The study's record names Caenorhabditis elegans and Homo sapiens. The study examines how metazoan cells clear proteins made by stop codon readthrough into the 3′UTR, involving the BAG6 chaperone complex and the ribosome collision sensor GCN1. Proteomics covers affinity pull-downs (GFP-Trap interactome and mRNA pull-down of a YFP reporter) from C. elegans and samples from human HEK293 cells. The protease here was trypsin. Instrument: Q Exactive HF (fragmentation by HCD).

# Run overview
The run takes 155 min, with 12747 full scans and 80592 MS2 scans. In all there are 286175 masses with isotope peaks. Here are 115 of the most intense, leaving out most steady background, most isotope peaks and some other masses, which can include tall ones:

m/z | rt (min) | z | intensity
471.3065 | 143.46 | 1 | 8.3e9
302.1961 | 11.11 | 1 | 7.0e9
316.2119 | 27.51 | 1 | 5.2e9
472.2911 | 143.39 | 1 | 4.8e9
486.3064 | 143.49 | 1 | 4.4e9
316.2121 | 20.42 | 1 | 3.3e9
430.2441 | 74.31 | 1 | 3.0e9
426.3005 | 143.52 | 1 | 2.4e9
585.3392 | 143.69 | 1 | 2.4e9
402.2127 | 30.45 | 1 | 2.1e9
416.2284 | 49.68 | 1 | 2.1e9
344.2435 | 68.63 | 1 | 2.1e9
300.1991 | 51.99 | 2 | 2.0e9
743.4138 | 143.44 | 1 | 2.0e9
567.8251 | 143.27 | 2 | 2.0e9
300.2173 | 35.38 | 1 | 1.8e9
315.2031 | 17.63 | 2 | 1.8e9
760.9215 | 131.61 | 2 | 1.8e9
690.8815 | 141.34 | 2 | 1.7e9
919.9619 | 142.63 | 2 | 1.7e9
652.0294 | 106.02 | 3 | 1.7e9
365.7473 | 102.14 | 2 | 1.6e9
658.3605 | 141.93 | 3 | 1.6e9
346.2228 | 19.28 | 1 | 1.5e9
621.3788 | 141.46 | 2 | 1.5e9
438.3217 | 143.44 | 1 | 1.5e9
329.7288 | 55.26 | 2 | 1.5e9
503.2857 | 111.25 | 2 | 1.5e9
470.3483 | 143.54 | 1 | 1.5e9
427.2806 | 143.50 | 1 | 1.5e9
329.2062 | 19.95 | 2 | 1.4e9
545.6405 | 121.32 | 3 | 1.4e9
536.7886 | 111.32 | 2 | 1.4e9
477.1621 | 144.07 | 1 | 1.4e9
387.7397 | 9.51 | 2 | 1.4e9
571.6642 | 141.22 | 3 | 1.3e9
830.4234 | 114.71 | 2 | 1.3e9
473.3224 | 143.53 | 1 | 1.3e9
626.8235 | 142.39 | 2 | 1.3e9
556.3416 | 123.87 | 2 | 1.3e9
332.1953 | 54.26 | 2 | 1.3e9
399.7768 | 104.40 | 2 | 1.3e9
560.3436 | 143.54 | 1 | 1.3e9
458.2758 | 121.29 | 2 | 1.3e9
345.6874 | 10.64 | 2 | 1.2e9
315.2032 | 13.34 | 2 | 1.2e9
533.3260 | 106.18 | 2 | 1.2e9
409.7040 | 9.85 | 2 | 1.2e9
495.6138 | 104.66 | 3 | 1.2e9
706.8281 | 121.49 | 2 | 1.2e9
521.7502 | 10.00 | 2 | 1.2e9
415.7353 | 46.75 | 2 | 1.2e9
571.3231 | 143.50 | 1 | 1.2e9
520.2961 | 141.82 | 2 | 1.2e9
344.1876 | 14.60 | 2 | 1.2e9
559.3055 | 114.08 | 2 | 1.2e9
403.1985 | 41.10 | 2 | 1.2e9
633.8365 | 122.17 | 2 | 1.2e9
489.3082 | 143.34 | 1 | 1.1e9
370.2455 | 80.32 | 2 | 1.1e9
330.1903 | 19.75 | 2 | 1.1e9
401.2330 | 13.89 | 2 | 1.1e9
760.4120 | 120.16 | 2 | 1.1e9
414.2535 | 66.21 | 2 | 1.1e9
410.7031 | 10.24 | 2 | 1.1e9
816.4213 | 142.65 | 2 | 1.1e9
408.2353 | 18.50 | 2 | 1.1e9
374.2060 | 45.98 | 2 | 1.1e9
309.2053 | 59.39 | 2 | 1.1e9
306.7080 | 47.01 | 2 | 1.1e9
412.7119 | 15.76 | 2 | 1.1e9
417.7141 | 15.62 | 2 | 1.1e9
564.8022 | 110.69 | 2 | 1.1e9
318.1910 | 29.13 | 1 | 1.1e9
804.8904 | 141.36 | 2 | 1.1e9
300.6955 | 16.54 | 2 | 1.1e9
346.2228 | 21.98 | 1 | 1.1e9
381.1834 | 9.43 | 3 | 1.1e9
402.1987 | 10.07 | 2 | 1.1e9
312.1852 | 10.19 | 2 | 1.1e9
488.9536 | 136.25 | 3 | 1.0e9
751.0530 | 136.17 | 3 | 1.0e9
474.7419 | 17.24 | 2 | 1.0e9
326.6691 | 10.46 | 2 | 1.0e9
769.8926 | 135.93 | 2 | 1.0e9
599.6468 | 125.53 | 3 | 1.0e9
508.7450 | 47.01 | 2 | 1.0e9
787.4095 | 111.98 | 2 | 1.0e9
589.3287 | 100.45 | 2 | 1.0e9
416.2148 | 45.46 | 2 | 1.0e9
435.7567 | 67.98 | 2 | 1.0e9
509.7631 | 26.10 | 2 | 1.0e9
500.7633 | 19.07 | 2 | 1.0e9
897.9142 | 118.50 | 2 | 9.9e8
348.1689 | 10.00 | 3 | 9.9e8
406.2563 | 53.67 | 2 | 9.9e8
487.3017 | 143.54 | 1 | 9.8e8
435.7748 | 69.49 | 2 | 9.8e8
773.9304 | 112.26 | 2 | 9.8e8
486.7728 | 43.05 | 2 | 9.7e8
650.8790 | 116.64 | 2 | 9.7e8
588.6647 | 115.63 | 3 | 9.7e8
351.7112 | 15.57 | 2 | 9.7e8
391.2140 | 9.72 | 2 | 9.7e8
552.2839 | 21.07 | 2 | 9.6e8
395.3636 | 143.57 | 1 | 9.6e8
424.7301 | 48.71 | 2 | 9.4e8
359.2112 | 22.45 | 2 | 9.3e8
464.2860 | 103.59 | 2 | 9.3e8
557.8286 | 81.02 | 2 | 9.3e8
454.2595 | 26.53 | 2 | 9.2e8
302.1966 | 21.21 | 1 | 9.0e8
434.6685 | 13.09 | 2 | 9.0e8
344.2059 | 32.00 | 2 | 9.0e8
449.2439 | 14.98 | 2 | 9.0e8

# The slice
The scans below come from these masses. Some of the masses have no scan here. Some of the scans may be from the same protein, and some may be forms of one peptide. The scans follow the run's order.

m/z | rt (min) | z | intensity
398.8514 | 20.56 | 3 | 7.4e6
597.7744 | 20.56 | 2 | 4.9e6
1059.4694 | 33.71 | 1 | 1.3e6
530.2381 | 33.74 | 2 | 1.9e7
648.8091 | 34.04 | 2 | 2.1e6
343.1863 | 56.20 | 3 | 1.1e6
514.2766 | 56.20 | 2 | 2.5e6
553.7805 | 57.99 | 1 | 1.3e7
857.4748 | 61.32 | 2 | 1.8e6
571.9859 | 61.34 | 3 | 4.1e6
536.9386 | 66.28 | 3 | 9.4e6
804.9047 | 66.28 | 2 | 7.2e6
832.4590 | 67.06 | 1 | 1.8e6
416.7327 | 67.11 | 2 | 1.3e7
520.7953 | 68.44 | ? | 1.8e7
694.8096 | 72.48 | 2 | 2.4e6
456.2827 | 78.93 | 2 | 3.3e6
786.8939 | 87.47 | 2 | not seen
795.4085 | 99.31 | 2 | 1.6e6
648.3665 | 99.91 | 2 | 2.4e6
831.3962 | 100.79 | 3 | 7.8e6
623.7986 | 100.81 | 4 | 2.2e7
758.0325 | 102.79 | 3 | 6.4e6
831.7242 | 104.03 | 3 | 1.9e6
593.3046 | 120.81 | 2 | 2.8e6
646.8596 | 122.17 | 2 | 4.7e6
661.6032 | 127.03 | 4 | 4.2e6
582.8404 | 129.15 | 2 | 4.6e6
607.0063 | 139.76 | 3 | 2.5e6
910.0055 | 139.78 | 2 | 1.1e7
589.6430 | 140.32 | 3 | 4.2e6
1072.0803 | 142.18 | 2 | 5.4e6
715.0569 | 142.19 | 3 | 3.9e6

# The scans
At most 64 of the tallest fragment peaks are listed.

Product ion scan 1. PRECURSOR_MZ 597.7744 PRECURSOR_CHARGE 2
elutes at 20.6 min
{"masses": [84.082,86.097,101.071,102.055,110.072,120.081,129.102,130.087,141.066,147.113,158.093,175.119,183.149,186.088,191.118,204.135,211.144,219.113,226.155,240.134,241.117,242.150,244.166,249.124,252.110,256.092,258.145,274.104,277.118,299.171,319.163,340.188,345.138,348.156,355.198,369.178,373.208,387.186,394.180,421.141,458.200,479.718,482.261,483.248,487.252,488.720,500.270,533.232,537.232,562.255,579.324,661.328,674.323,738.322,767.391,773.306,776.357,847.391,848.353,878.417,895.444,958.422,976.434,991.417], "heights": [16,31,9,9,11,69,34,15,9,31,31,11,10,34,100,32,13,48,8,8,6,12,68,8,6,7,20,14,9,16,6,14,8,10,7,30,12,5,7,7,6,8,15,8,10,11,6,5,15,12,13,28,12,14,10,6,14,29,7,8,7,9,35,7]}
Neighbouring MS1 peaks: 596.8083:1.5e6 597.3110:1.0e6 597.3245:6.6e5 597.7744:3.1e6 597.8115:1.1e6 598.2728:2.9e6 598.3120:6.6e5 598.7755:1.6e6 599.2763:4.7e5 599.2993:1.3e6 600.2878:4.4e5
Explained peaks:
y1	147.113
y2	204.135
y3	319.163
y6	661.328
y7	776.357
y8	847.391
y9	976.434
y9++	488.720
y10++	562.255
b2	219.113
b3	348.156
b9	991.417
y1-H2O	129.102
y1-NH3	130.087
y9-H2O	958.422
y9-H2O++	479.718
a2	191.118
int(FE-CO)	249.124
int(FE)	277.118
int(DARD)	458.200
imm. K-NH3	84.082
imm. E	102.055
imm. F	120.081
Interpretation: AFEADARDDGK
Probability correct: 0.99
Next best: nothing close
Protein: Leucine--tRNA ligase (lars-1, Q09996)

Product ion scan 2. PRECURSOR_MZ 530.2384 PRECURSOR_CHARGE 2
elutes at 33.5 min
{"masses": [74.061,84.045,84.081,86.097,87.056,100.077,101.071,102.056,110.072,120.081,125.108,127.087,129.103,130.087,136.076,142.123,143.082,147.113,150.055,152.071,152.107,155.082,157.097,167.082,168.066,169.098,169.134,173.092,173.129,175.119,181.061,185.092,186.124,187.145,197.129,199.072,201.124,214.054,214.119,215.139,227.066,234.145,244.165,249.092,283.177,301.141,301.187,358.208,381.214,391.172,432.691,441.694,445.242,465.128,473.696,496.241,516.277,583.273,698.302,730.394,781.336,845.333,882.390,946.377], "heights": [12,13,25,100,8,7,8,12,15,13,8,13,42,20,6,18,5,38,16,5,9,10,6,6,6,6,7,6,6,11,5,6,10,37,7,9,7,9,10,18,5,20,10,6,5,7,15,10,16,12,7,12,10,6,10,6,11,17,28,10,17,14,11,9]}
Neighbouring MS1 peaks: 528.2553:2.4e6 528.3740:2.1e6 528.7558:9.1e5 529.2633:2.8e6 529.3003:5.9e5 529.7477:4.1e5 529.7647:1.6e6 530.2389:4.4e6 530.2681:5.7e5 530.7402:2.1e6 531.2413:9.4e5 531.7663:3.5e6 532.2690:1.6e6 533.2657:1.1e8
Explained peaks:
y1	147.113
y2	234.145
y3	381.214
y4	496.241
y5	583.273
y6	698.302
y7	845.333
y8	946.377
y8++	473.696
b2	215.139
y1-H2O	129.103
y1-NH3	130.087
y7-CH4SO	781.336
y8-CH4SO	882.390
y8-CH4SO++	441.694
b2-H2O	197.129
a2	187.145
int(TM[Oxidation])	249.092
int(M[Oxidation]DSD)	465.128
imm. T	74.061
imm. K-NH3	84.081
imm. L/I	86.097
imm. F	120.081
Interpretation: LTM[Oxidation]DSDFSK
Probability correct: 0.99
Next best: nothing close
Protein: Acyl carrier protein (ndab-1, Q9U241)

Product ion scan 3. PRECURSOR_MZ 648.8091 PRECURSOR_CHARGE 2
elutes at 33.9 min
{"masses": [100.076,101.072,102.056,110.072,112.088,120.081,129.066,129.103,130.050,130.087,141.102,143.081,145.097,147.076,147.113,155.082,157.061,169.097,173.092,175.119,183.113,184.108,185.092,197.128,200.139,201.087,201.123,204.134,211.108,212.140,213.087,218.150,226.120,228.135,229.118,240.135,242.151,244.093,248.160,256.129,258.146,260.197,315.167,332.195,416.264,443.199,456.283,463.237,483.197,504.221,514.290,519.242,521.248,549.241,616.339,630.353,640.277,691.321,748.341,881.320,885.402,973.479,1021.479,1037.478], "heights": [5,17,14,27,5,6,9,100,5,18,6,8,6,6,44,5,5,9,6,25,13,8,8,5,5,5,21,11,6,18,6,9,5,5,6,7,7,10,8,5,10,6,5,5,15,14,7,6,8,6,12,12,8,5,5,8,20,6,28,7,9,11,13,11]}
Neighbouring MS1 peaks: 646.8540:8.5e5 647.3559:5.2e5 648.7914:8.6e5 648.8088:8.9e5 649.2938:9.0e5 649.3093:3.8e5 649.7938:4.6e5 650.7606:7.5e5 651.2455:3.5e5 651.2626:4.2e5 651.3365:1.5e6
Explained peaks:
y1	147.113
y2	204.134
y3	332.195
y4	463.237
y9	1021.479
y1-H2O	129.103
y1-NH3	130.087
y3-NH3	315.167
b2-CH4SO	212.140
imm. Q	101.072
imm. F	120.081
Interpretation: M[Oxidation]KPDQAFMQGK
Probability correct: 0.65
Next best: MKPDQAFM[Oxidation]QGK 0.20
The site of the modification is ambiguous.
Protein: Non-specific lipid-transfer protein-like 1 (nlt-1, Q23655)

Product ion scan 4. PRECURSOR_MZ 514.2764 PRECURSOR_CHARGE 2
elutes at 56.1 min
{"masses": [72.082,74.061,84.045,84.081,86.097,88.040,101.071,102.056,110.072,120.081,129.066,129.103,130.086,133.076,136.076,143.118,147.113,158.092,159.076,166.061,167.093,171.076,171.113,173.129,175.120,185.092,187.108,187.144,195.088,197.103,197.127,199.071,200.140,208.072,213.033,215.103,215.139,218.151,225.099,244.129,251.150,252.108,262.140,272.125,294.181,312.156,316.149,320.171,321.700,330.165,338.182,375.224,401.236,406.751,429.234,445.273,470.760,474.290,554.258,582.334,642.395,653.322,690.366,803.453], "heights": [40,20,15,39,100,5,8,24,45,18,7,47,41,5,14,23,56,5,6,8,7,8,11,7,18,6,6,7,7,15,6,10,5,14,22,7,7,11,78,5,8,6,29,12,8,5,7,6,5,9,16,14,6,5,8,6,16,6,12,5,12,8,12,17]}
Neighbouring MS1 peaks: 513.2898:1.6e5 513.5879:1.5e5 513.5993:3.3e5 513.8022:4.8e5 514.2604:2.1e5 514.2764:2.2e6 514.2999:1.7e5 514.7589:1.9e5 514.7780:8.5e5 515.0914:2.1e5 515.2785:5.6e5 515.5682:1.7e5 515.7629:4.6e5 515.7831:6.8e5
Explained peaks:
y1	147.113
y2	262.140
y3	375.224
y4	474.290
y6	690.366
y7	803.453
y8++	470.760
b2	225.099
b3	338.182
b5	554.258
b6	653.322
y1-H2O	129.103
y1-NH3	130.086
y2-H2O	244.129
b3-H2O	320.171
a2	197.103
int(DV-CO)	187.108
int(LT-CO)	187.144
int(LT-H2O)	197.127
int(DV)	215.103
int(LT)	215.139
int(HL)	251.150
int(LTD-H2O)	312.156
int(TDV)	316.149
int(LTD)	330.165
int(LTDV)	429.234
imm. V	72.082
imm. T	74.061
imm. K-NH3	84.081
imm. L/I	86.097
imm. D	88.040
imm. H	110.072
Interpretation: SHLTDVLDK
Probability correct: 0.99
Next best: nothing close
Protein: CaDmium Responsive (cdr-4, G5EDZ7)

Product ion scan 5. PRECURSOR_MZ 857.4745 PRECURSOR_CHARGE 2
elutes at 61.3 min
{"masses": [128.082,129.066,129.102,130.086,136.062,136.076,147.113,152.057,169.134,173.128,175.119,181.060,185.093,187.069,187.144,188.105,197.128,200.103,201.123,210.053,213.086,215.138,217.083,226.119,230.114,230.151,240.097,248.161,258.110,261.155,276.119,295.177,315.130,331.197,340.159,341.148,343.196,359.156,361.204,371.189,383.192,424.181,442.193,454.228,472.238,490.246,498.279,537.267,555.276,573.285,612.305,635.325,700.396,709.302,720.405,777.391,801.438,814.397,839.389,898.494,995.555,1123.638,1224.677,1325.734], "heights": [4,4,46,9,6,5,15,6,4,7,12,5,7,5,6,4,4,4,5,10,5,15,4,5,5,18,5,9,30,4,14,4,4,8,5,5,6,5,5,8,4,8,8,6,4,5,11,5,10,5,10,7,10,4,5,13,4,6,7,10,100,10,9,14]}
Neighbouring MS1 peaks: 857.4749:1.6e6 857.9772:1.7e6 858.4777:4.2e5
Explained peaks:
y1	147.113
y2	248.161
y6	700.396
y7	801.438
y8	898.494
y9	995.555
y9++	498.279
y10	1123.638
y11	1224.677
y12	1325.734
b3	276.119
b5	490.246
y1-H2O	129.102
y1-NH3	130.086
y2-H2O	230.151
b3-H2O	258.110
b4-H2O	371.189
b5-H2O	472.238
b6-H2O	573.285
int(TI-CO)	187.144
int(TI-H2O)	197.128
int(TI)	215.138
int(TTK)	331.197
int(PNQ)	340.159
int(QIT)	343.196
Interpretation: SSTITTKPPTPNQITK
Probability correct: 0.99
Next best: nothing close
Protein: Probable NADH dehydrogenase [ubiquinone] iron-sulfur protein 6, mitochondrial (nduf-6, Q19724)

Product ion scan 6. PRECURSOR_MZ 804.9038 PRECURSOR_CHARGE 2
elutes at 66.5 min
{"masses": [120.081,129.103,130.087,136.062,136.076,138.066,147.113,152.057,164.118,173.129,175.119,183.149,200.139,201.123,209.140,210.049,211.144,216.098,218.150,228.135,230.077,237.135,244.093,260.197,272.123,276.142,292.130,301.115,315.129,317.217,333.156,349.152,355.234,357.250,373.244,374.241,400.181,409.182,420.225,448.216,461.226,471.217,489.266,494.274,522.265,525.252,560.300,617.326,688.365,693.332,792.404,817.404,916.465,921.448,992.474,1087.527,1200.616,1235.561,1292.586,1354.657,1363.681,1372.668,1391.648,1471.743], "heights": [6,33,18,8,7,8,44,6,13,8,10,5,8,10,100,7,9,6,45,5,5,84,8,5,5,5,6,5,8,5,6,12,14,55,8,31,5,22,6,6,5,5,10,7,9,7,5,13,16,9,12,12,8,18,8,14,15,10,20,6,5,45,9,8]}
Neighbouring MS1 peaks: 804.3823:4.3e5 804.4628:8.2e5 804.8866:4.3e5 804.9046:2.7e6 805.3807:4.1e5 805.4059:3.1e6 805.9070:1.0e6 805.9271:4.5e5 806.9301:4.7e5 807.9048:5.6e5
Explained peaks:
y1	147.113
y2	218.150
y3	317.217
y4	374.241
y5	489.266
y6	560.300
y7	617.326
y8	688.365
y9	817.404
y10	916.465
y12	1087.527
y13	1200.616
y15	1372.668
y16	1471.743
b2	237.135
b4	409.182
b5	522.265
b7	693.332
b8	792.404
b9	921.448
b9++	461.226
b10	992.474
b11++	525.252
b13	1235.561
b14	1292.586
b15	1391.648
y1-H2O	129.103
y1-NH3	130.087
y2-H2O	200.139
y2-NH3	201.123
y15-H2O	1354.657
b3-H2O	276.142
a2	209.140
a5	494.274
int(GVA)	228.135
int(GAD)	244.093
int(VGD)	272.123
int(GADG)	301.115
int(AGAD)	315.129
int(DLGN)	400.181
Interpretation: HVGDLGNVEAGADGVAK
Probability correct: 0.99
Next best: nothing close
Protein: Superoxide dismutase [Cu-Zn] (sod-1, P34697)

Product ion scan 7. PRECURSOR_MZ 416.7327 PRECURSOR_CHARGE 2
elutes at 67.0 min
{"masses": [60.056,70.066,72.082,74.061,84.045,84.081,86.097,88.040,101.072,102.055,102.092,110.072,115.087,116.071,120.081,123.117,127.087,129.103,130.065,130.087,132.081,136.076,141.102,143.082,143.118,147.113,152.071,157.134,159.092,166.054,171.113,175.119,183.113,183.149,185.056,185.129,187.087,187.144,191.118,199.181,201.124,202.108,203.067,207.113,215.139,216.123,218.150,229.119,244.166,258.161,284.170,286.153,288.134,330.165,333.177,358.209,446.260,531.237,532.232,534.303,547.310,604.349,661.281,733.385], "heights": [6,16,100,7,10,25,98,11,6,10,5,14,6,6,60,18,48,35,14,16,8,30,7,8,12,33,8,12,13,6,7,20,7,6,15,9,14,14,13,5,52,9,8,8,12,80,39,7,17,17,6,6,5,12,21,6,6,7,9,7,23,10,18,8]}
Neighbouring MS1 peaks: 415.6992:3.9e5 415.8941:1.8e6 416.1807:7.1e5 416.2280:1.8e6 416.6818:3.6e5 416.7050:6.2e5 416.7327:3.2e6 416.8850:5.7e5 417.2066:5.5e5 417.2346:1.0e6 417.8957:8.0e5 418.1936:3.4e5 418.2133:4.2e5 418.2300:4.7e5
Explained peaks:
y1	147.113
y2	218.150
y3	333.177
y4	446.260
y5	547.310
y6	733.385
b2	286.153
y1-H2O	129.103
y1-NH3	130.087
y2-NH3	201.124
a2	258.161
int(TID)	330.165
imm. V	72.082
imm. T	74.061
imm. K-NH3	84.081
imm. L/I	86.097
imm. D	88.040
imm. W	159.092
Interpretation: VWTIDAK
Probability correct: 0.99
Next best: nothing close
Protein: Non-specific lipid-transfer protein-like 1 (nlt-1, Q23655)

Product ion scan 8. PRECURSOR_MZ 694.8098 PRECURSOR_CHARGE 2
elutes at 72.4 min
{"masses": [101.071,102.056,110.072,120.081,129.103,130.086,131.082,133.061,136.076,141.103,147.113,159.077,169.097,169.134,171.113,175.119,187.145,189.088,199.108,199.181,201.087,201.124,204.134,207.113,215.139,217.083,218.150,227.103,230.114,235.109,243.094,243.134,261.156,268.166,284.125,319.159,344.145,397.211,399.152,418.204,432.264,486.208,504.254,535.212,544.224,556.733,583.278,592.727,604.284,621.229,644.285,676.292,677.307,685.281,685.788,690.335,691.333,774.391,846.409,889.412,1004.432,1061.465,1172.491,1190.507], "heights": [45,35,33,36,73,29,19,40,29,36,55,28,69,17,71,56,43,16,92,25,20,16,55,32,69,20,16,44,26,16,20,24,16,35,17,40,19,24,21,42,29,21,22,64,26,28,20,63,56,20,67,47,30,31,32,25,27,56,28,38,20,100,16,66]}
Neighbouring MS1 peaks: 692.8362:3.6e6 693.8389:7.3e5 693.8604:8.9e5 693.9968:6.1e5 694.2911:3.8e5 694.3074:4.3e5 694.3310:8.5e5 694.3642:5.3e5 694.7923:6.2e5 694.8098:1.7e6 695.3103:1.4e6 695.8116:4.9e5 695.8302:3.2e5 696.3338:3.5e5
Explained peaks:
y1	175.119
y4	418.204
y5	604.284
y7	774.391
y8	889.412
y10	1061.465
y11	1190.507
y12++	644.285
b2	199.108
y11-H2O	1172.491
a2	171.113
int(PEG)	284.125
int(PEGD)	399.152
imm. E	102.056
Interpretation: TPEGDDGLWGGER
Probability correct: 0.99
Next best: nothing close
Protein: Large ribosomal subunit protein bL28m (mrpl-28, O76606)

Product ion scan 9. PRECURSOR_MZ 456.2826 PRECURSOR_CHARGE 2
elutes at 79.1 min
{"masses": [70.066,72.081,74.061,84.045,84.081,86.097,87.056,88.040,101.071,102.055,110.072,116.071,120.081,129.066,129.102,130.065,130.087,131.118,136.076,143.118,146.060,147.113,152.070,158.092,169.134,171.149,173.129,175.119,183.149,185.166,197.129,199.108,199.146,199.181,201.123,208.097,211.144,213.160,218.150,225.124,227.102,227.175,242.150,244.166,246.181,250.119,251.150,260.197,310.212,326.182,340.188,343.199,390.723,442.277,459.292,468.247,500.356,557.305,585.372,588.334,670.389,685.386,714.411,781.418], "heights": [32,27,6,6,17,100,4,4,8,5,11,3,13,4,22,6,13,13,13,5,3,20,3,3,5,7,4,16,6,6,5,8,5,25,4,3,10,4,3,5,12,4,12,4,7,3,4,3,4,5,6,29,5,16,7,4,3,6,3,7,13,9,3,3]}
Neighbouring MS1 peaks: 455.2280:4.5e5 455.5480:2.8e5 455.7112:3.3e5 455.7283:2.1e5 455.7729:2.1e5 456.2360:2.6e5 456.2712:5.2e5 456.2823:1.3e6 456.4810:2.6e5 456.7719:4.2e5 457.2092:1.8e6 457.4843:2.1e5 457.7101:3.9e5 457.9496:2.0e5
Explained peaks:
y1	147.113
y2	218.150
y4	459.292
y5	588.334
y6	685.386
y6++	343.199
b2	227.175
y1-H2O	129.102
y1-NH3	130.087
y2-NH3	201.123
a2	199.181
int(LP-CO)	183.149
int(PE-CO)	199.108
int(LP)	211.144
int(PE)	227.102
int(LQ)	242.150
int(LPE)	340.188
int(PELQ)	468.247
imm. P	70.066
imm. E-H2O	84.045
imm. K-NH3	84.081
imm. L/I	86.097
imm. Q	101.071
imm. E	102.055
Interpretation: LLPELQAK
Probability correct: 0.95
Next best: nothing close
Protein: C2H2-type domain-containing protein (CELE_Y14H12B.1, H2L064)

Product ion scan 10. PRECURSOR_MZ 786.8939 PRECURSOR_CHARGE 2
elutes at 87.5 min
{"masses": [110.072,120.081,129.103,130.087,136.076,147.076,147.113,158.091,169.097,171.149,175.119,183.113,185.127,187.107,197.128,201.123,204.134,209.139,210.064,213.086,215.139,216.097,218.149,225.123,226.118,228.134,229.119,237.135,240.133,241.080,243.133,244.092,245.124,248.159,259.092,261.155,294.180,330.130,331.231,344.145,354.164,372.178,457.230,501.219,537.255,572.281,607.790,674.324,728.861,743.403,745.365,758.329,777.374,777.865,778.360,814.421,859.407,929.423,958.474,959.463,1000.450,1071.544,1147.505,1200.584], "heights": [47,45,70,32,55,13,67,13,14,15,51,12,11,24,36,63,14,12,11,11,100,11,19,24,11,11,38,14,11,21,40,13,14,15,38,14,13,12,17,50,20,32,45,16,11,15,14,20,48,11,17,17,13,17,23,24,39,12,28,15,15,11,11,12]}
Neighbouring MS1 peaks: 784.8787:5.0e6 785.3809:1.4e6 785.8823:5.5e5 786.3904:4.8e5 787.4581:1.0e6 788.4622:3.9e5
Explained peaks:
y1	147.113
y2	294.180
y5	674.324
y6	745.365
y7	859.407
y8	958.474
y9	1071.544
y10	1200.584
b2	243.133
b3	372.178
b4	501.219
y1-H2O	129.103
y1-NH3	130.087
b2-H2O	225.123
b3-H2O	354.164
a2	215.139
p-H2O++	777.374
p-NH3++	777.865
imm. H	110.072
imm. F	120.081
p-NH3++ 13C	778.360
Interpretation: EIEELVNAHDQFK selected as M+1
Probability correct: 0.99
Next best: nothing close
Protein: Alpha-actinin, sarcomeric (atn-1, Q23158)

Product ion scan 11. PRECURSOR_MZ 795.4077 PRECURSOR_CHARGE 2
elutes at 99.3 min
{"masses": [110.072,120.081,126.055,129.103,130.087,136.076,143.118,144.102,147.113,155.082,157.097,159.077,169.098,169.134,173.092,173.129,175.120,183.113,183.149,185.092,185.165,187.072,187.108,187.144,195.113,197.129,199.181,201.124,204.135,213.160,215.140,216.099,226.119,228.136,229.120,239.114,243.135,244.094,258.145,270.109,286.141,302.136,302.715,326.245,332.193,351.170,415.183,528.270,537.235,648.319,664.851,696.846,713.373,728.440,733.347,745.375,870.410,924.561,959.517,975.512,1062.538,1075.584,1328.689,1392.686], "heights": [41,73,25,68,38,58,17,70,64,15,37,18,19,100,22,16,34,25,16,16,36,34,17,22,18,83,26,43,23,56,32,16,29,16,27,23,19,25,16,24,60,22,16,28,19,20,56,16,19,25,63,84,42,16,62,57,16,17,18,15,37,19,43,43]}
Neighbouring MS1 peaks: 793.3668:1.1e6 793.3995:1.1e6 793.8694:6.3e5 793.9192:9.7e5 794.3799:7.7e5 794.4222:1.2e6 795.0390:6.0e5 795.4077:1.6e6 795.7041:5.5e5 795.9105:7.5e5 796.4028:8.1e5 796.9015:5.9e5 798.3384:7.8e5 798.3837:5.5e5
Explained peaks:
y1	147.113
y2	204.135
y3	351.170
y5	537.235
y8	870.410
y12++	648.319
y13	1392.686
y13++	696.846
y14++	745.375
b2	197.129
y1-H2O	129.103
y1-NH3	130.087
y2-NH3	187.108
y13-CH4SO	1328.689
y13-CH4SO++	664.851
y14-CH4SO++	713.373
a2	169.134
int(VGE)	286.141
imm. F	120.081
Interpretation: VPPPQTVFSVGEM[Oxidation]GK selected as M+1
Probability correct: 0.99
Next best: nothing close
Protein: C2H2-type domain-containing protein (CELE_Y14H12B.1, H2L064)

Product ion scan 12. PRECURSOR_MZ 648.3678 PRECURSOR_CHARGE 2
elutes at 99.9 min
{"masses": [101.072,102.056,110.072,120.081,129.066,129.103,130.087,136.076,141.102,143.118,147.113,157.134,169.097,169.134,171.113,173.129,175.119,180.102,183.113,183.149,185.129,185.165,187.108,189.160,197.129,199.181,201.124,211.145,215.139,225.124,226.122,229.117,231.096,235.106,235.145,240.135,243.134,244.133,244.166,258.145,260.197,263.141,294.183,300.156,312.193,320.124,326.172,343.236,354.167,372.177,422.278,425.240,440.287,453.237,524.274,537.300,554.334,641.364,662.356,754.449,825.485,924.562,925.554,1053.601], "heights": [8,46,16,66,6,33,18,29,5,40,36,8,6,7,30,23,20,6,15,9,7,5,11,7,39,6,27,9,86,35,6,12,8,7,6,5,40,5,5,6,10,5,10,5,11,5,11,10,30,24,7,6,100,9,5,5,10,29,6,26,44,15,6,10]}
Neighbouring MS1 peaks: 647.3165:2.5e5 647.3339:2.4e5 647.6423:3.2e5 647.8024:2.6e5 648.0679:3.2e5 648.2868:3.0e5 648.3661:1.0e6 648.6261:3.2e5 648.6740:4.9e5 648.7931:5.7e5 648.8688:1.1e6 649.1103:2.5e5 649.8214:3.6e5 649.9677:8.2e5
Explained peaks:
y1	147.113
y3	343.236
y4	440.287
y5	554.334
y6	641.364
y7	754.449
y8	825.485
y9	924.562
y10	1053.601
b2	243.134
b3	372.177
y1-H2O	129.103
y1-NH3	130.087
y4-H2O	422.278
y5-NH3	537.300
b2-H2O	225.124
b3-H2O	354.167
b4-H2O	453.237
b5-H2O	524.274
a1	102.056
a2	215.139
int(VA-CO)	143.118
int(AL-CO)	157.134
int(PV-CO)	169.134
int(VA)	171.113
int(LS-CO)	173.129
int(LS-H2O)	183.113
int(AL)	185.129
int(PV)	197.129
int(LS)	201.124
int(EV)	229.117
int(PPV)	294.183
int(EVA)	300.156
Interpretation: ELEVALSNPPVK
Probability correct: 0.99
Next best: nothing close
Protein: Spliceosome associated factor 3, U4/U6 recycling protein (sart-3, Q17430)

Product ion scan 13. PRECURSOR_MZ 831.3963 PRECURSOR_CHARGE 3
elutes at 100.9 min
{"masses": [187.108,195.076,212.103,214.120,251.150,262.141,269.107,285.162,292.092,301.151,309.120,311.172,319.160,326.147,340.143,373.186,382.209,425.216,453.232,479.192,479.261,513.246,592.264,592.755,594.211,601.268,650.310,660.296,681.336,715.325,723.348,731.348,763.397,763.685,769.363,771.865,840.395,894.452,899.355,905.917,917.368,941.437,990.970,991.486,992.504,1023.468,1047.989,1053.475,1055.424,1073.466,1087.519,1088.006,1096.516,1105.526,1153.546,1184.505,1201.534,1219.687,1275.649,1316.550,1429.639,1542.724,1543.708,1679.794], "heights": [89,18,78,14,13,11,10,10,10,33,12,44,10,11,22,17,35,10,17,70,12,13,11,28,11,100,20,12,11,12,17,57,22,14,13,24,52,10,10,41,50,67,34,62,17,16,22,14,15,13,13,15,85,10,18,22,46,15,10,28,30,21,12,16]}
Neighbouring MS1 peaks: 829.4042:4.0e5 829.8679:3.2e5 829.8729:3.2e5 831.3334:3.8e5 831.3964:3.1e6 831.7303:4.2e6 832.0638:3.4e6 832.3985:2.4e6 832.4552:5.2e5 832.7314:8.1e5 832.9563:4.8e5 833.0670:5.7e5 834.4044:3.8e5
Explained peaks:
y2	262.141
y3	319.160
y4	479.192
y8	917.368
y9	1073.466
y10	1201.534
y10++	601.268
y11	1316.550
y12	1429.639
y12++	715.325
y13	1542.724
y13++	771.865
y14	1679.794
y14++	840.395
y15++	905.917
y16++	941.437
y17++	990.970
y18++	1047.989
y19++	1096.516
y19+++	731.348
y20++	1153.546
y20+++	769.363
b2	187.108
b3	301.151
b19++	1087.519
y8-H2O	899.355
y10-NH3	1184.505
y10-H2O++	592.264
y10-NH3++	592.755
y19-NH3++	1088.006
int(NP)	212.103
int(VN)	214.120
int(HL)	251.150
int(MH)	269.107
int(VNP)	311.172
int(NPN)	326.147
int(AMH)	340.143
int(PNVA)	382.209
int(VNPN)	425.216
int(HLID)	479.261
int(PNVAM)	513.246
int(PNVAMH)	650.310
Interpretation: SVNPNVAMHLIDQRPPEDC[Carbamidomethyl]GDK
Probability correct: 0.99
Next best: nothing close
Protein: Probable NADH dehydrogenase [ubiquinone] iron-sulfur protein 6, mitochondrial (nduf-6, Q19724)

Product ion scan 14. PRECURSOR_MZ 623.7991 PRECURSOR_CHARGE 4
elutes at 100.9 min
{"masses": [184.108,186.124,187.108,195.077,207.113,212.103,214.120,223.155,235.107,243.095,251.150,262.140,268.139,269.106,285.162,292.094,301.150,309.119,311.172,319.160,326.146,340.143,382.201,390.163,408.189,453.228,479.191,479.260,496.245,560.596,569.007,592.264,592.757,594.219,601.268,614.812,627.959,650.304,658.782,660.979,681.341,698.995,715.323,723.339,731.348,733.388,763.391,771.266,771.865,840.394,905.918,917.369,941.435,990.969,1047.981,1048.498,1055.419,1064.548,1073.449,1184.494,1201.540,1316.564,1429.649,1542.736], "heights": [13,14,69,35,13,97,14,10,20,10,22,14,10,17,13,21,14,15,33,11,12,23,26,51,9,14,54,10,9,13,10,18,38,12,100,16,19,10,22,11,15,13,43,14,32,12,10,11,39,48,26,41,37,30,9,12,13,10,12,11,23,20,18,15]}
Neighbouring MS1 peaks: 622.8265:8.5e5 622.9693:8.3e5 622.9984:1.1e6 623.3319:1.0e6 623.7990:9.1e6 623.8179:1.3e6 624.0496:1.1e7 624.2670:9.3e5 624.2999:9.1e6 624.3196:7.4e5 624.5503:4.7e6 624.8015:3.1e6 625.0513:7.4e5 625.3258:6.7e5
Same neutral mass as scan 13, in a different charge state and at about the same time. Recurring here: that scan's y13, y13++, y14++, y15++, y16++, y17++, y18++ and y19+++.
Explained peaks:
y2	262.140
y3	319.160
y4	479.191
y5	594.219
y8	917.369
y10	1201.540
y10++	601.268
y11	1316.564
y11++	658.782
y12	1429.649
y12++	715.323
y13	1542.736
y13++	771.865
y14++	840.394
y14+++	560.596
y15++	905.918
y16++	941.435
y16+++	627.959
y17++	990.969
y17+++	660.979
y18++	1047.981
y18+++	698.995
y19+++	731.348
b2	187.108
b3	301.150
y10-NH3	1184.494
y10-H2O++	592.264
y10-NH3++	592.757
int(NP-CO)	184.108
int(VN-CO)	186.124
int(NP)	212.103
int(VN)	214.120
int(HL-CO)	223.155
int(HL)	251.150
int(MH)	269.106
int(VNP)	311.172
int(NPN)	326.146
int(AMH)	340.143
int(AMHL)	453.228
int(HLID)	479.260
Interpretation: SVNPNVAMHLIDQRPPEDC[Carbamidomethyl]GDK
Probability correct: 0.99
Next best: nothing close
Protein: Probable NADH dehydrogenase [ubiquinone] iron-sulfur protein 6, mitochondrial (nduf-6, Q19724)

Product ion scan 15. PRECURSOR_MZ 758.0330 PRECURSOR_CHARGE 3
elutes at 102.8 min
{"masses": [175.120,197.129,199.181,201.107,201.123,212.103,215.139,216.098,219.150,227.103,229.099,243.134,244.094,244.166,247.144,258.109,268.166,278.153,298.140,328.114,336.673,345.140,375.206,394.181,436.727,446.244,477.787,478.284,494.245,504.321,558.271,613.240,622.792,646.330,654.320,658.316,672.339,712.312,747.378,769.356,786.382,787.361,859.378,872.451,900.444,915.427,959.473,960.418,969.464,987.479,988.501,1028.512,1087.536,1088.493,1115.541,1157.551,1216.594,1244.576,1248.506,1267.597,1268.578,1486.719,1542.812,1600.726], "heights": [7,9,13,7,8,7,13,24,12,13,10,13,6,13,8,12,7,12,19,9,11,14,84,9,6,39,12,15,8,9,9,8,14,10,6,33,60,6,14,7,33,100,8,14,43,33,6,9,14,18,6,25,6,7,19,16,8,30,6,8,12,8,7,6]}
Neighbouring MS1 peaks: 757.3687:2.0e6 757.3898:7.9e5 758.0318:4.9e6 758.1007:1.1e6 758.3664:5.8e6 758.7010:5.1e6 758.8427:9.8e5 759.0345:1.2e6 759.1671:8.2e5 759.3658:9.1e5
Explained peaks:
y2	278.153
y3	375.206
y4	446.244
y6	672.339
y6++	336.673
y7	786.382
y8	915.427
y9	1028.512
y10	1157.551
b6	658.316
b7	787.361
b7++	394.181
b8	900.444
b9	987.479
b9++	494.245
b10	1115.541
b10++	558.271
b11	1244.576
b11++	622.792
b13	1486.719
y11-H2O	1267.597
y11-NH3	1268.578
b7-H2O	769.356
b9-H2O	969.464
a8	872.451
a10	1087.536
int(PM-CO)	201.107
int(IS)	201.123
int(NP)	212.103
int(EI-CO)	215.139
int(SQ)	216.098
int(PE)	227.103
int(PM)	229.099
int(EI)	243.134
int(EN)	244.094
int(QE)	258.109
int(PEA)	298.140
int(SQE)	345.140
Interpretation: LRDGTDEISQELENPEAPMK
Probability correct: 0.99
Next best: nothing close
Protein: Large ribosomal subunit protein bL28m (mrpl-28, O76606)

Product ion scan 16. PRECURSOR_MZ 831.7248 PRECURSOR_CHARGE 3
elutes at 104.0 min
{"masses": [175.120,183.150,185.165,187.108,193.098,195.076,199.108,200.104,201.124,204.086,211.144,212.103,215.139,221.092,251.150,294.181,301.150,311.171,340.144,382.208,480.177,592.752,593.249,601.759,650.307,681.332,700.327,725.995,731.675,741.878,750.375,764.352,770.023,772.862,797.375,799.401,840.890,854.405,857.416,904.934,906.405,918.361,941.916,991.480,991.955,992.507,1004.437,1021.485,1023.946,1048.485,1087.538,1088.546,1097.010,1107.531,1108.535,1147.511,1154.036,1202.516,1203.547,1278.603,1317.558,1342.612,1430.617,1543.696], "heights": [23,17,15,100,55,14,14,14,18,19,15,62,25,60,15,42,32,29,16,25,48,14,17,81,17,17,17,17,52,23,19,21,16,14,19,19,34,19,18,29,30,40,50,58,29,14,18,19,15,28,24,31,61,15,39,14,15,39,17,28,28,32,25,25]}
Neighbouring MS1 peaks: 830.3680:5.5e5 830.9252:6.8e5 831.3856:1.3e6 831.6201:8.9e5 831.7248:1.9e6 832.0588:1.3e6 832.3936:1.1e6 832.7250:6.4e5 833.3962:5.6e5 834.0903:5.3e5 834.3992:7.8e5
Explained peaks: nothing assigned
Interpretation: no peptide assigned

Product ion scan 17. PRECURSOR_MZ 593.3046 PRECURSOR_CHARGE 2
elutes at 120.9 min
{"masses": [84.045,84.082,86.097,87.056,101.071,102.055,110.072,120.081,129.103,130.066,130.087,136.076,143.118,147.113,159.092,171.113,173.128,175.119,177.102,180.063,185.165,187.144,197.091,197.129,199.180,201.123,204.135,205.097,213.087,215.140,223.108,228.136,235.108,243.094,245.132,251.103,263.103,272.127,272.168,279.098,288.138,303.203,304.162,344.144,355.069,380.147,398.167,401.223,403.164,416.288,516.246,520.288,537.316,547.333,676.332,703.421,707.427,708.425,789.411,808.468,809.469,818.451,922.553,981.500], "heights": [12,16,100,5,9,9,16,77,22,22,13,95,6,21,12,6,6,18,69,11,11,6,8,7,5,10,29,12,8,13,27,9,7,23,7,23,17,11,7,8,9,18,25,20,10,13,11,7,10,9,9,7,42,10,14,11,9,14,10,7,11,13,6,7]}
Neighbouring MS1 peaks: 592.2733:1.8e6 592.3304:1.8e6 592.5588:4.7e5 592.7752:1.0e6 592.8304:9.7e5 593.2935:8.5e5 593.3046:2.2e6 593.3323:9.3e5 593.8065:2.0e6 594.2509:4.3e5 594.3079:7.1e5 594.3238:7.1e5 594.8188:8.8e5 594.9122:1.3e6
Explained peaks:
y1	147.113
y2	204.135
y3	303.203
y4	416.288
y5	547.333
y7	703.421
y8	818.451
y9	981.500
b2	205.097
y1-H2O	129.103
y1-NH3	130.087
a2	177.102
int(ML)	245.132
int(YD-CO)	251.103
int(DGV)	272.127
int(YD)	279.098
int(GVM)	288.138
int(GVML)	401.223
int(DGVM)	403.164
imm. K-NH3	84.082
imm. L/I	86.097
imm. F	120.081
imm. Y	136.076
Interpretation: GFYDGVMLVGK
Probability correct: 0.99
Next best: nothing close
Protein: Leucine--tRNA ligase (lars-1, Q09996)

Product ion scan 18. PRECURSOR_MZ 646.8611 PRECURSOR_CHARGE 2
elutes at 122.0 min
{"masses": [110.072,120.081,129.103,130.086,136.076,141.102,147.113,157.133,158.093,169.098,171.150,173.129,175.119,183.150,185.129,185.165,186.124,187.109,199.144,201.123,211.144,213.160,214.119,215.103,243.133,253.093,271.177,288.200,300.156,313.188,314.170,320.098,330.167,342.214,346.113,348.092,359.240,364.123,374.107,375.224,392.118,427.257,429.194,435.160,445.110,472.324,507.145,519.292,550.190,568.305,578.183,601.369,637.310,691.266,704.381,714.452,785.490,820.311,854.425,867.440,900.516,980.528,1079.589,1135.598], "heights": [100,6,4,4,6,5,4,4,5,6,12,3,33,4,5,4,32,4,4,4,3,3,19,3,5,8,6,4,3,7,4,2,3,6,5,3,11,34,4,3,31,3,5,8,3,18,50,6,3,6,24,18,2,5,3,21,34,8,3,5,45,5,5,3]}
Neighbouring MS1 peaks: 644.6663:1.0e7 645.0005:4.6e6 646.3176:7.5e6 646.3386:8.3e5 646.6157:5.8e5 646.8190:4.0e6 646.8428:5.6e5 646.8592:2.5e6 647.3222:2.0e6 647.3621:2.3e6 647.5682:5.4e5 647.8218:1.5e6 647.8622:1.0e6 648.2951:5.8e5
Explained peaks:
y1	147.113
y3	375.224
y6	704.381
y7	867.440
y8	980.528
y9	1079.589
b2	214.119
b3	313.188
y1-H2O	129.103
y1-NH3	130.086
a2	186.124
imm. Y	136.076
Interpretation: NVVLYSEILDK
Probability correct: 0.90
Next best: nothing close
Protein: Large ribosomal subunit protein bL28m (mrpl-28, O76606)

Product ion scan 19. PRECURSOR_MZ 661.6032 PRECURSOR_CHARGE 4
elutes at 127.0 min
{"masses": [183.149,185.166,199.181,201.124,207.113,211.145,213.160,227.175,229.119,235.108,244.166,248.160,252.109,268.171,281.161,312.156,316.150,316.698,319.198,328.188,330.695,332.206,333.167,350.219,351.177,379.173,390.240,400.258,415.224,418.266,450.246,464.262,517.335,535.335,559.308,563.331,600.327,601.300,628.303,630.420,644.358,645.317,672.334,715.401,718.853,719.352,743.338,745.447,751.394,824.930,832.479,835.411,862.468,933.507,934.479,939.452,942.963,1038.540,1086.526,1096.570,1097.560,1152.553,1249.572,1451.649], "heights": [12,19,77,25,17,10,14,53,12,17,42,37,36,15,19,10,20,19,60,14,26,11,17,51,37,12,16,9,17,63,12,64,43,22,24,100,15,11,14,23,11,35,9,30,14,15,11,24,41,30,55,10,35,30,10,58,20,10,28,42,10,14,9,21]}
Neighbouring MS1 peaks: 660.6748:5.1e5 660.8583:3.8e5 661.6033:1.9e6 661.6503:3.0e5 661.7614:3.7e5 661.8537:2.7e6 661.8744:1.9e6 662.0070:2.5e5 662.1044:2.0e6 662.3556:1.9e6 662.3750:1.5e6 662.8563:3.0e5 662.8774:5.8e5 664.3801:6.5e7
Explained peaks:
y2	248.160
y3	319.198
y4	418.266
y5	517.335
y6	630.420
y7	745.447
y8	832.479
y17++	942.963
b2	213.160
b3	350.219
b4	464.262
b5	563.331
b6++	330.695
b14++	751.394
b15++	824.930
y4-H2O	400.258
y4-NH3++	201.124
b3-H2O	332.206
a2	185.166
a5	535.335
int(DL)	229.119
int(HN)	252.109
int(PVD)	312.156
int(VDT)	316.150
int(DLV)	328.188
int(VHN)	351.177
int(VHNV)	450.246
Interpretation: IVHNVPVDTGRPTDFYSDLVVATK
Probability correct: 0.99
Next best: nothing close
Protein: Odorant response abnormal protein 4 (odr-4, Q8I7F8)
Probable co-eluting peptide: LLYAFAEATVPK (2+, m/z 661.87): b2 227.175, y2 244.166, b3 390.240, y6 644.358, y7 715.401, y8 862.468, y9 933.507, y10 1096.570

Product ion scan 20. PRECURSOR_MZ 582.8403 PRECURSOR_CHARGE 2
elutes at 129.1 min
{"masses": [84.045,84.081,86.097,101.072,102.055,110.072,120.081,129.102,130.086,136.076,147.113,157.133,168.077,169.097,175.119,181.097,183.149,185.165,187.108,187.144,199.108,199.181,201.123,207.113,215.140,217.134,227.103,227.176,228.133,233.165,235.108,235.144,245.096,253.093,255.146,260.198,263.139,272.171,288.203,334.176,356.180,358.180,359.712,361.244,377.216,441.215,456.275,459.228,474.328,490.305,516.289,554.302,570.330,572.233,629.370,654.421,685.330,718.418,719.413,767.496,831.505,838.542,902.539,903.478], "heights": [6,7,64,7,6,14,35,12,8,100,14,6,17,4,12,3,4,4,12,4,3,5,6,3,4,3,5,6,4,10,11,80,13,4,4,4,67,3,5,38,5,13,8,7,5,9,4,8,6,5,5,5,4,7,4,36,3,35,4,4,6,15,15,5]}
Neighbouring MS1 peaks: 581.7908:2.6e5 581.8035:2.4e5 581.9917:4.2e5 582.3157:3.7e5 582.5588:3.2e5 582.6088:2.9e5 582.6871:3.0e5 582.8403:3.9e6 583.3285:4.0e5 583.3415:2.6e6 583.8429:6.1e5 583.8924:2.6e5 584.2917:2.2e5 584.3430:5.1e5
Explained peaks:
y1	147.113
y2	260.198
y3	361.244
y4	474.328
y6	718.418
y6++	359.712
y7	831.505
y8	902.539
b2	263.139
b3	334.176
y1-H2O	129.102
y1-NH3	130.086
y6-CH4SO	654.421
y8-CH4SO	838.542
a2	235.144
int(LT-CO)	187.144
int(YA-CO)	207.113
int(LT)	215.140
int(YA)	235.108
int(PM[Oxidation])	245.096
int(LPM[Oxidation])	358.180
int(PM[Oxidation]LT)	459.228
imm. K-NH3	84.081
imm. L/I	86.097
imm. Y	136.076
Interpretation: VYALPM[Oxidation]LTIK
Probability correct: 0.99
Next best: nothing close
Protein: Leucine--tRNA ligase (lars-1, Q09996)

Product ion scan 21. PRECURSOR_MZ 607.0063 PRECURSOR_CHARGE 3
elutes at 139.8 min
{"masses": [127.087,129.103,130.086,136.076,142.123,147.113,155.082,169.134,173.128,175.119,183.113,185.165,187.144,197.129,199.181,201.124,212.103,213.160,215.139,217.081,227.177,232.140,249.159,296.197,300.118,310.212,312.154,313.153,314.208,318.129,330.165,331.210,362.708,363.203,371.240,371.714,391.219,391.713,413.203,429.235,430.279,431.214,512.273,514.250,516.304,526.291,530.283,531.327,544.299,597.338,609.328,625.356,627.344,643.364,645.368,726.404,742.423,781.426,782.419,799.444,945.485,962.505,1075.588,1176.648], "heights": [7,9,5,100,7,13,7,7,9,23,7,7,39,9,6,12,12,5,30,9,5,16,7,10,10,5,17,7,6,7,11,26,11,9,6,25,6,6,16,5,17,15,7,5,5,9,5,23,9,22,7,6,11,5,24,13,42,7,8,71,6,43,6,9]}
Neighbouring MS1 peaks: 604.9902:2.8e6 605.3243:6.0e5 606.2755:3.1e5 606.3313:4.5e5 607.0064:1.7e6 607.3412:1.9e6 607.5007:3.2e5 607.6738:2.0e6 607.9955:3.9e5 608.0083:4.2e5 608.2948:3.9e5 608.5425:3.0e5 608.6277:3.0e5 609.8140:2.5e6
Explained peaks:
y1	175.119
y2	232.140
y3	331.210
y4	430.279
y5	531.327
y6	645.368
y7	742.423
y7++	371.714
y8	799.444
y9	962.505
y10	1075.588
y11	1176.648
b2	215.139
b3	330.165
b4	431.214
b5	544.299
b6	643.364
y7-H2O++	362.708
y7-NH3++	363.203
y8-H2O	781.426
y8-NH3	782.419
y8-H2O++	391.219
y8-NH3++	391.713
y9-NH3	945.485
b2-H2O	197.129
b3-H2O	312.154
b4-H2O	413.203
b5-H2O	526.291
b6-H2O	625.356
b7-H2O	726.404
a2	187.144
a5	516.304
int(GP-CO)	127.087
int(GP)	155.082
int(VT-CO)	173.128
int(VT-H2O)	183.113
int(LV-CO)	185.165
int(VT)	201.124
int(PN)	212.103
int(LV)	213.160
int(TD)	217.081
int(TLV-H2O)	296.197
int(TDT-H2O)	300.118
int(PNT)	313.153
int(TLV)	314.208
int(TDT)	318.129
int(DTLV)	429.235
imm. Y	136.076
Interpretation: LTDTLVTLYGPNTVVGR
Probability correct: 0.99
Next best: nothing close
Protein: Superoxide dismutase [Cu-Zn] (sod-1, P34697)

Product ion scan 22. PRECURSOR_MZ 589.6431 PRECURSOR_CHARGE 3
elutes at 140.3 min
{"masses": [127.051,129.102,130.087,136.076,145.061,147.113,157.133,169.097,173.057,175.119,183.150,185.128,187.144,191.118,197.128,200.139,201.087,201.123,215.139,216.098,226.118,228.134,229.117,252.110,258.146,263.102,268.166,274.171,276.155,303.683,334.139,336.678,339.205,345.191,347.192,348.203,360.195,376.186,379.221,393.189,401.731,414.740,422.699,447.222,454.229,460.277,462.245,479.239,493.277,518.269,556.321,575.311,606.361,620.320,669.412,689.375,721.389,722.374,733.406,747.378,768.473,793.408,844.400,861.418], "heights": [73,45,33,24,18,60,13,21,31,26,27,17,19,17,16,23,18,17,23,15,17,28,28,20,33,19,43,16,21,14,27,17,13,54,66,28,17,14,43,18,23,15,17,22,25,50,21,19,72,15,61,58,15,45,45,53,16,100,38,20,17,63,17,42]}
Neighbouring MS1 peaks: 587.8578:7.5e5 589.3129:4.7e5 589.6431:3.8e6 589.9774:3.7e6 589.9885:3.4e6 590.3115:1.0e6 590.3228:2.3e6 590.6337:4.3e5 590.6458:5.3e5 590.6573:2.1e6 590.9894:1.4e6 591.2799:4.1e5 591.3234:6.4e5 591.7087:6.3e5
Explained peaks:
y1	147.113
y2	276.155
y3	347.192
y4	460.277
y5	575.311
y6	722.374
y7	793.408
b2	173.057
b7	747.378
b8	861.418
y1-H2O	129.102
y1-NH3	130.087
y2-H2O	258.146
b8-NH3	844.400
b8-NH3++	422.699
b9-NH3++	479.239
a2	145.061
int(AFD)	334.139
int(PIH)	348.203
int(FDI)	376.186
int(LAFD)	447.222
int(PIHN)	462.245
int(PIHNLN)	689.375
Interpretation: GDPIHNLNLAFDIAEK
Probability correct: 0.99
Next best: nothing close
Protein: Alpha-actinin, sarcomeric (atn-1, Q23158)

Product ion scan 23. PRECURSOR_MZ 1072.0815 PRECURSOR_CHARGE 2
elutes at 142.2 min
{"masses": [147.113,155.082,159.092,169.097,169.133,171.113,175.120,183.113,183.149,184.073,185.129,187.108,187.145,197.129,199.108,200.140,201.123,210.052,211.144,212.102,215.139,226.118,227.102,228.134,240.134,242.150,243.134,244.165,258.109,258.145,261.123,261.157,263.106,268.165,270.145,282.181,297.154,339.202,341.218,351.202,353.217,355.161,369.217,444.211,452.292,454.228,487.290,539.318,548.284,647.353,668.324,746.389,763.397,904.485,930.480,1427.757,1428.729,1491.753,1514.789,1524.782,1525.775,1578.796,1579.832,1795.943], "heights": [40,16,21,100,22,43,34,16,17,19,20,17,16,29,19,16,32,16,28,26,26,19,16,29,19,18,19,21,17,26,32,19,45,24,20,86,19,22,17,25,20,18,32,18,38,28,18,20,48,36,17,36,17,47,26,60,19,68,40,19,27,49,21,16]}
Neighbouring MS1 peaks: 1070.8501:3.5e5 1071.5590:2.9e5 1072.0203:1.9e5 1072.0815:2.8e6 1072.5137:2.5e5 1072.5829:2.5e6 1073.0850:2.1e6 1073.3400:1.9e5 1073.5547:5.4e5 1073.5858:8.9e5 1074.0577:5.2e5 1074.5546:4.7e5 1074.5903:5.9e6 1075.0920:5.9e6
Explained peaks:
y1	147.113
y4	548.284
y5	647.353
y8	904.485
y13	1491.753
y13++	746.389
y14	1578.796
y17++	930.480
b2	171.113
b5	452.292
y2-NH3	258.145
y13-CH4SO	1427.757
y14-CH4SO	1514.789
int(ALP)	282.181
int(ALPA)	353.217
int(PALS)	369.217
imm. W	159.092
Interpretation: VALPALSPTM[Oxidation]ELGTVVSWQK
Probability correct: 0.90
Next best: nothing close
Protein: Dihydrolipoyllysine-residue acetyltransferase component of pyruvate dehydrogenase complex, mitochondrial (dlat-1, Q19749)

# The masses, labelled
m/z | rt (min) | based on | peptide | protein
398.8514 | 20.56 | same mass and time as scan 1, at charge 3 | AFEADARDDGK | lars-1
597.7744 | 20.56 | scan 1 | AFEADARDDGK | lars-1
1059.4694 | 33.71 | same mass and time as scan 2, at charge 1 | LTM[Oxidation]DSDFSK | ndab-1
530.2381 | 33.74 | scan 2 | LTM[Oxidation]DSDFSK | ndab-1
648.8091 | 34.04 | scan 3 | M[Oxidation]KPDQAFMQGK (site uncertain) | nlt-1
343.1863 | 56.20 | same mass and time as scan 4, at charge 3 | SHLTDVLDK | cdr-4
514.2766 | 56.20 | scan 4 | SHLTDVLDK | cdr-4
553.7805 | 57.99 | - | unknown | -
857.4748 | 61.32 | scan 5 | SSTITTKPPTPNQITK | nduf-6
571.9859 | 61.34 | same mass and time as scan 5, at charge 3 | SSTITTKPPTPNQITK | nduf-6
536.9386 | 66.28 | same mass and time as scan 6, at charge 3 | HVGDLGNVEAGADGVAK | sod-1
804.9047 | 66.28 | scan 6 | HVGDLGNVEAGADGVAK | sod-1
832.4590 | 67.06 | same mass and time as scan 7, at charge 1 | VWTIDAK | nlt-1
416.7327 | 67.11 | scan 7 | VWTIDAK | nlt-1
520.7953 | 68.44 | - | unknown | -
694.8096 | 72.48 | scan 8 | TPEGDDGLWGGER | mrpl-28
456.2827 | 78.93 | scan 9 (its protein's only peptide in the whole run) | LLPELQAK | C2H2-type domain-containing protein (H2L064) (rests on one peptide)
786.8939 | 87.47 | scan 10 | EIEELVNAHDQFK selected as M+1 | atn-1
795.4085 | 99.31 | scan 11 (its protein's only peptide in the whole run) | VPPPQTVFSVGEM[Oxidation]GK selected as M+1 | C2H2-type domain-containing protein (H2L064) (rests on one peptide)
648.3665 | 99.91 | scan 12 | ELEVALSNPPVK | sart-3
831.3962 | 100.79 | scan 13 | SVNPNVAMHLIDQRPPEDC[Carbamidomethyl]GDK | nduf-6
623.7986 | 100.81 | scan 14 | SVNPNVAMHLIDQRPPEDC[Carbamidomethyl]GDK | nduf-6
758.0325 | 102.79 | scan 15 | LRDGTDEISQELENPEAPMK | mrpl-28
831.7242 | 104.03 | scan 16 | unknown | -
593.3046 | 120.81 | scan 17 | GFYDGVMLVGK | lars-1
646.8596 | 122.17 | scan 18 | NVVLYSEILDK | mrpl-28
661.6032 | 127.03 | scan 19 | IVHNVPVDTGRPTDFYSDLVVATK | odr-4
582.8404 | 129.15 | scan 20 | VYALPM[Oxidation]LTIK | lars-1
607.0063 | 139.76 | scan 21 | LTDTLVTLYGPNTVVGR | sod-1
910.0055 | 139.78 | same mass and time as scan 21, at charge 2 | LTDTLVTLYGPNTVVGR | sod-1
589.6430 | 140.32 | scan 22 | GDPIHNLNLAFDIAEK | atn-1
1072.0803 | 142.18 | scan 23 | VALPALSPTM[Oxidation]ELGTVVSWQK | dlat-1
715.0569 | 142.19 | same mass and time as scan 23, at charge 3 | VALPALSPTM[Oxidation]ELGTVVSWQK | dlat-1

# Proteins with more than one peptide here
- Scans 1, 17 and 20: 3 peptides of Leucine--tRNA ligase (lars-1, Q09996). These scans cover residues 30-40, 373-382 and 472-482 of its 1186 residues.
- Scans 3 and 7: 2 peptides of Non-specific lipid-transfer protein-like 1 (nlt-1, Q23655). These scans cover residues 43-49 and 82-92 of its 118 residues.
- Scans 5, 13 and 14: 2 peptides of Probable NADH dehydrogenase [ubiquinone] iron-sulfur protein 6, mitochondrial (nduf-6, Q19724). These scans cover residues 19-34 and 65-86 of its 140 residues.
- Scans 6 and 21: 2 peptides of Superoxide dismutase [Cu-Zn] (sod-1, P34697). These scans cover residues 102-118 and 121-137 of its 180 residues.
- Scans 8, 15 and 18: 3 peptides of Large ribosomal subunit protein bL28m (mrpl-28, O76606). These scans cover residues 95-107, 139-149 and 265-284 of its 310 residues.
- Scans 9 and 11: 2 peptides of C2H2-type domain-containing protein (CELE_Y14H12B.1, H2L064). These scans cover residues 159-173 and 175-182 of its 250 residues.
- Scans 10 and 22: 2 peptides of Alpha-actinin, sarcomeric (atn-1, Q23158). These scans cover residues 205-220 and 574-586 of its 920 residues.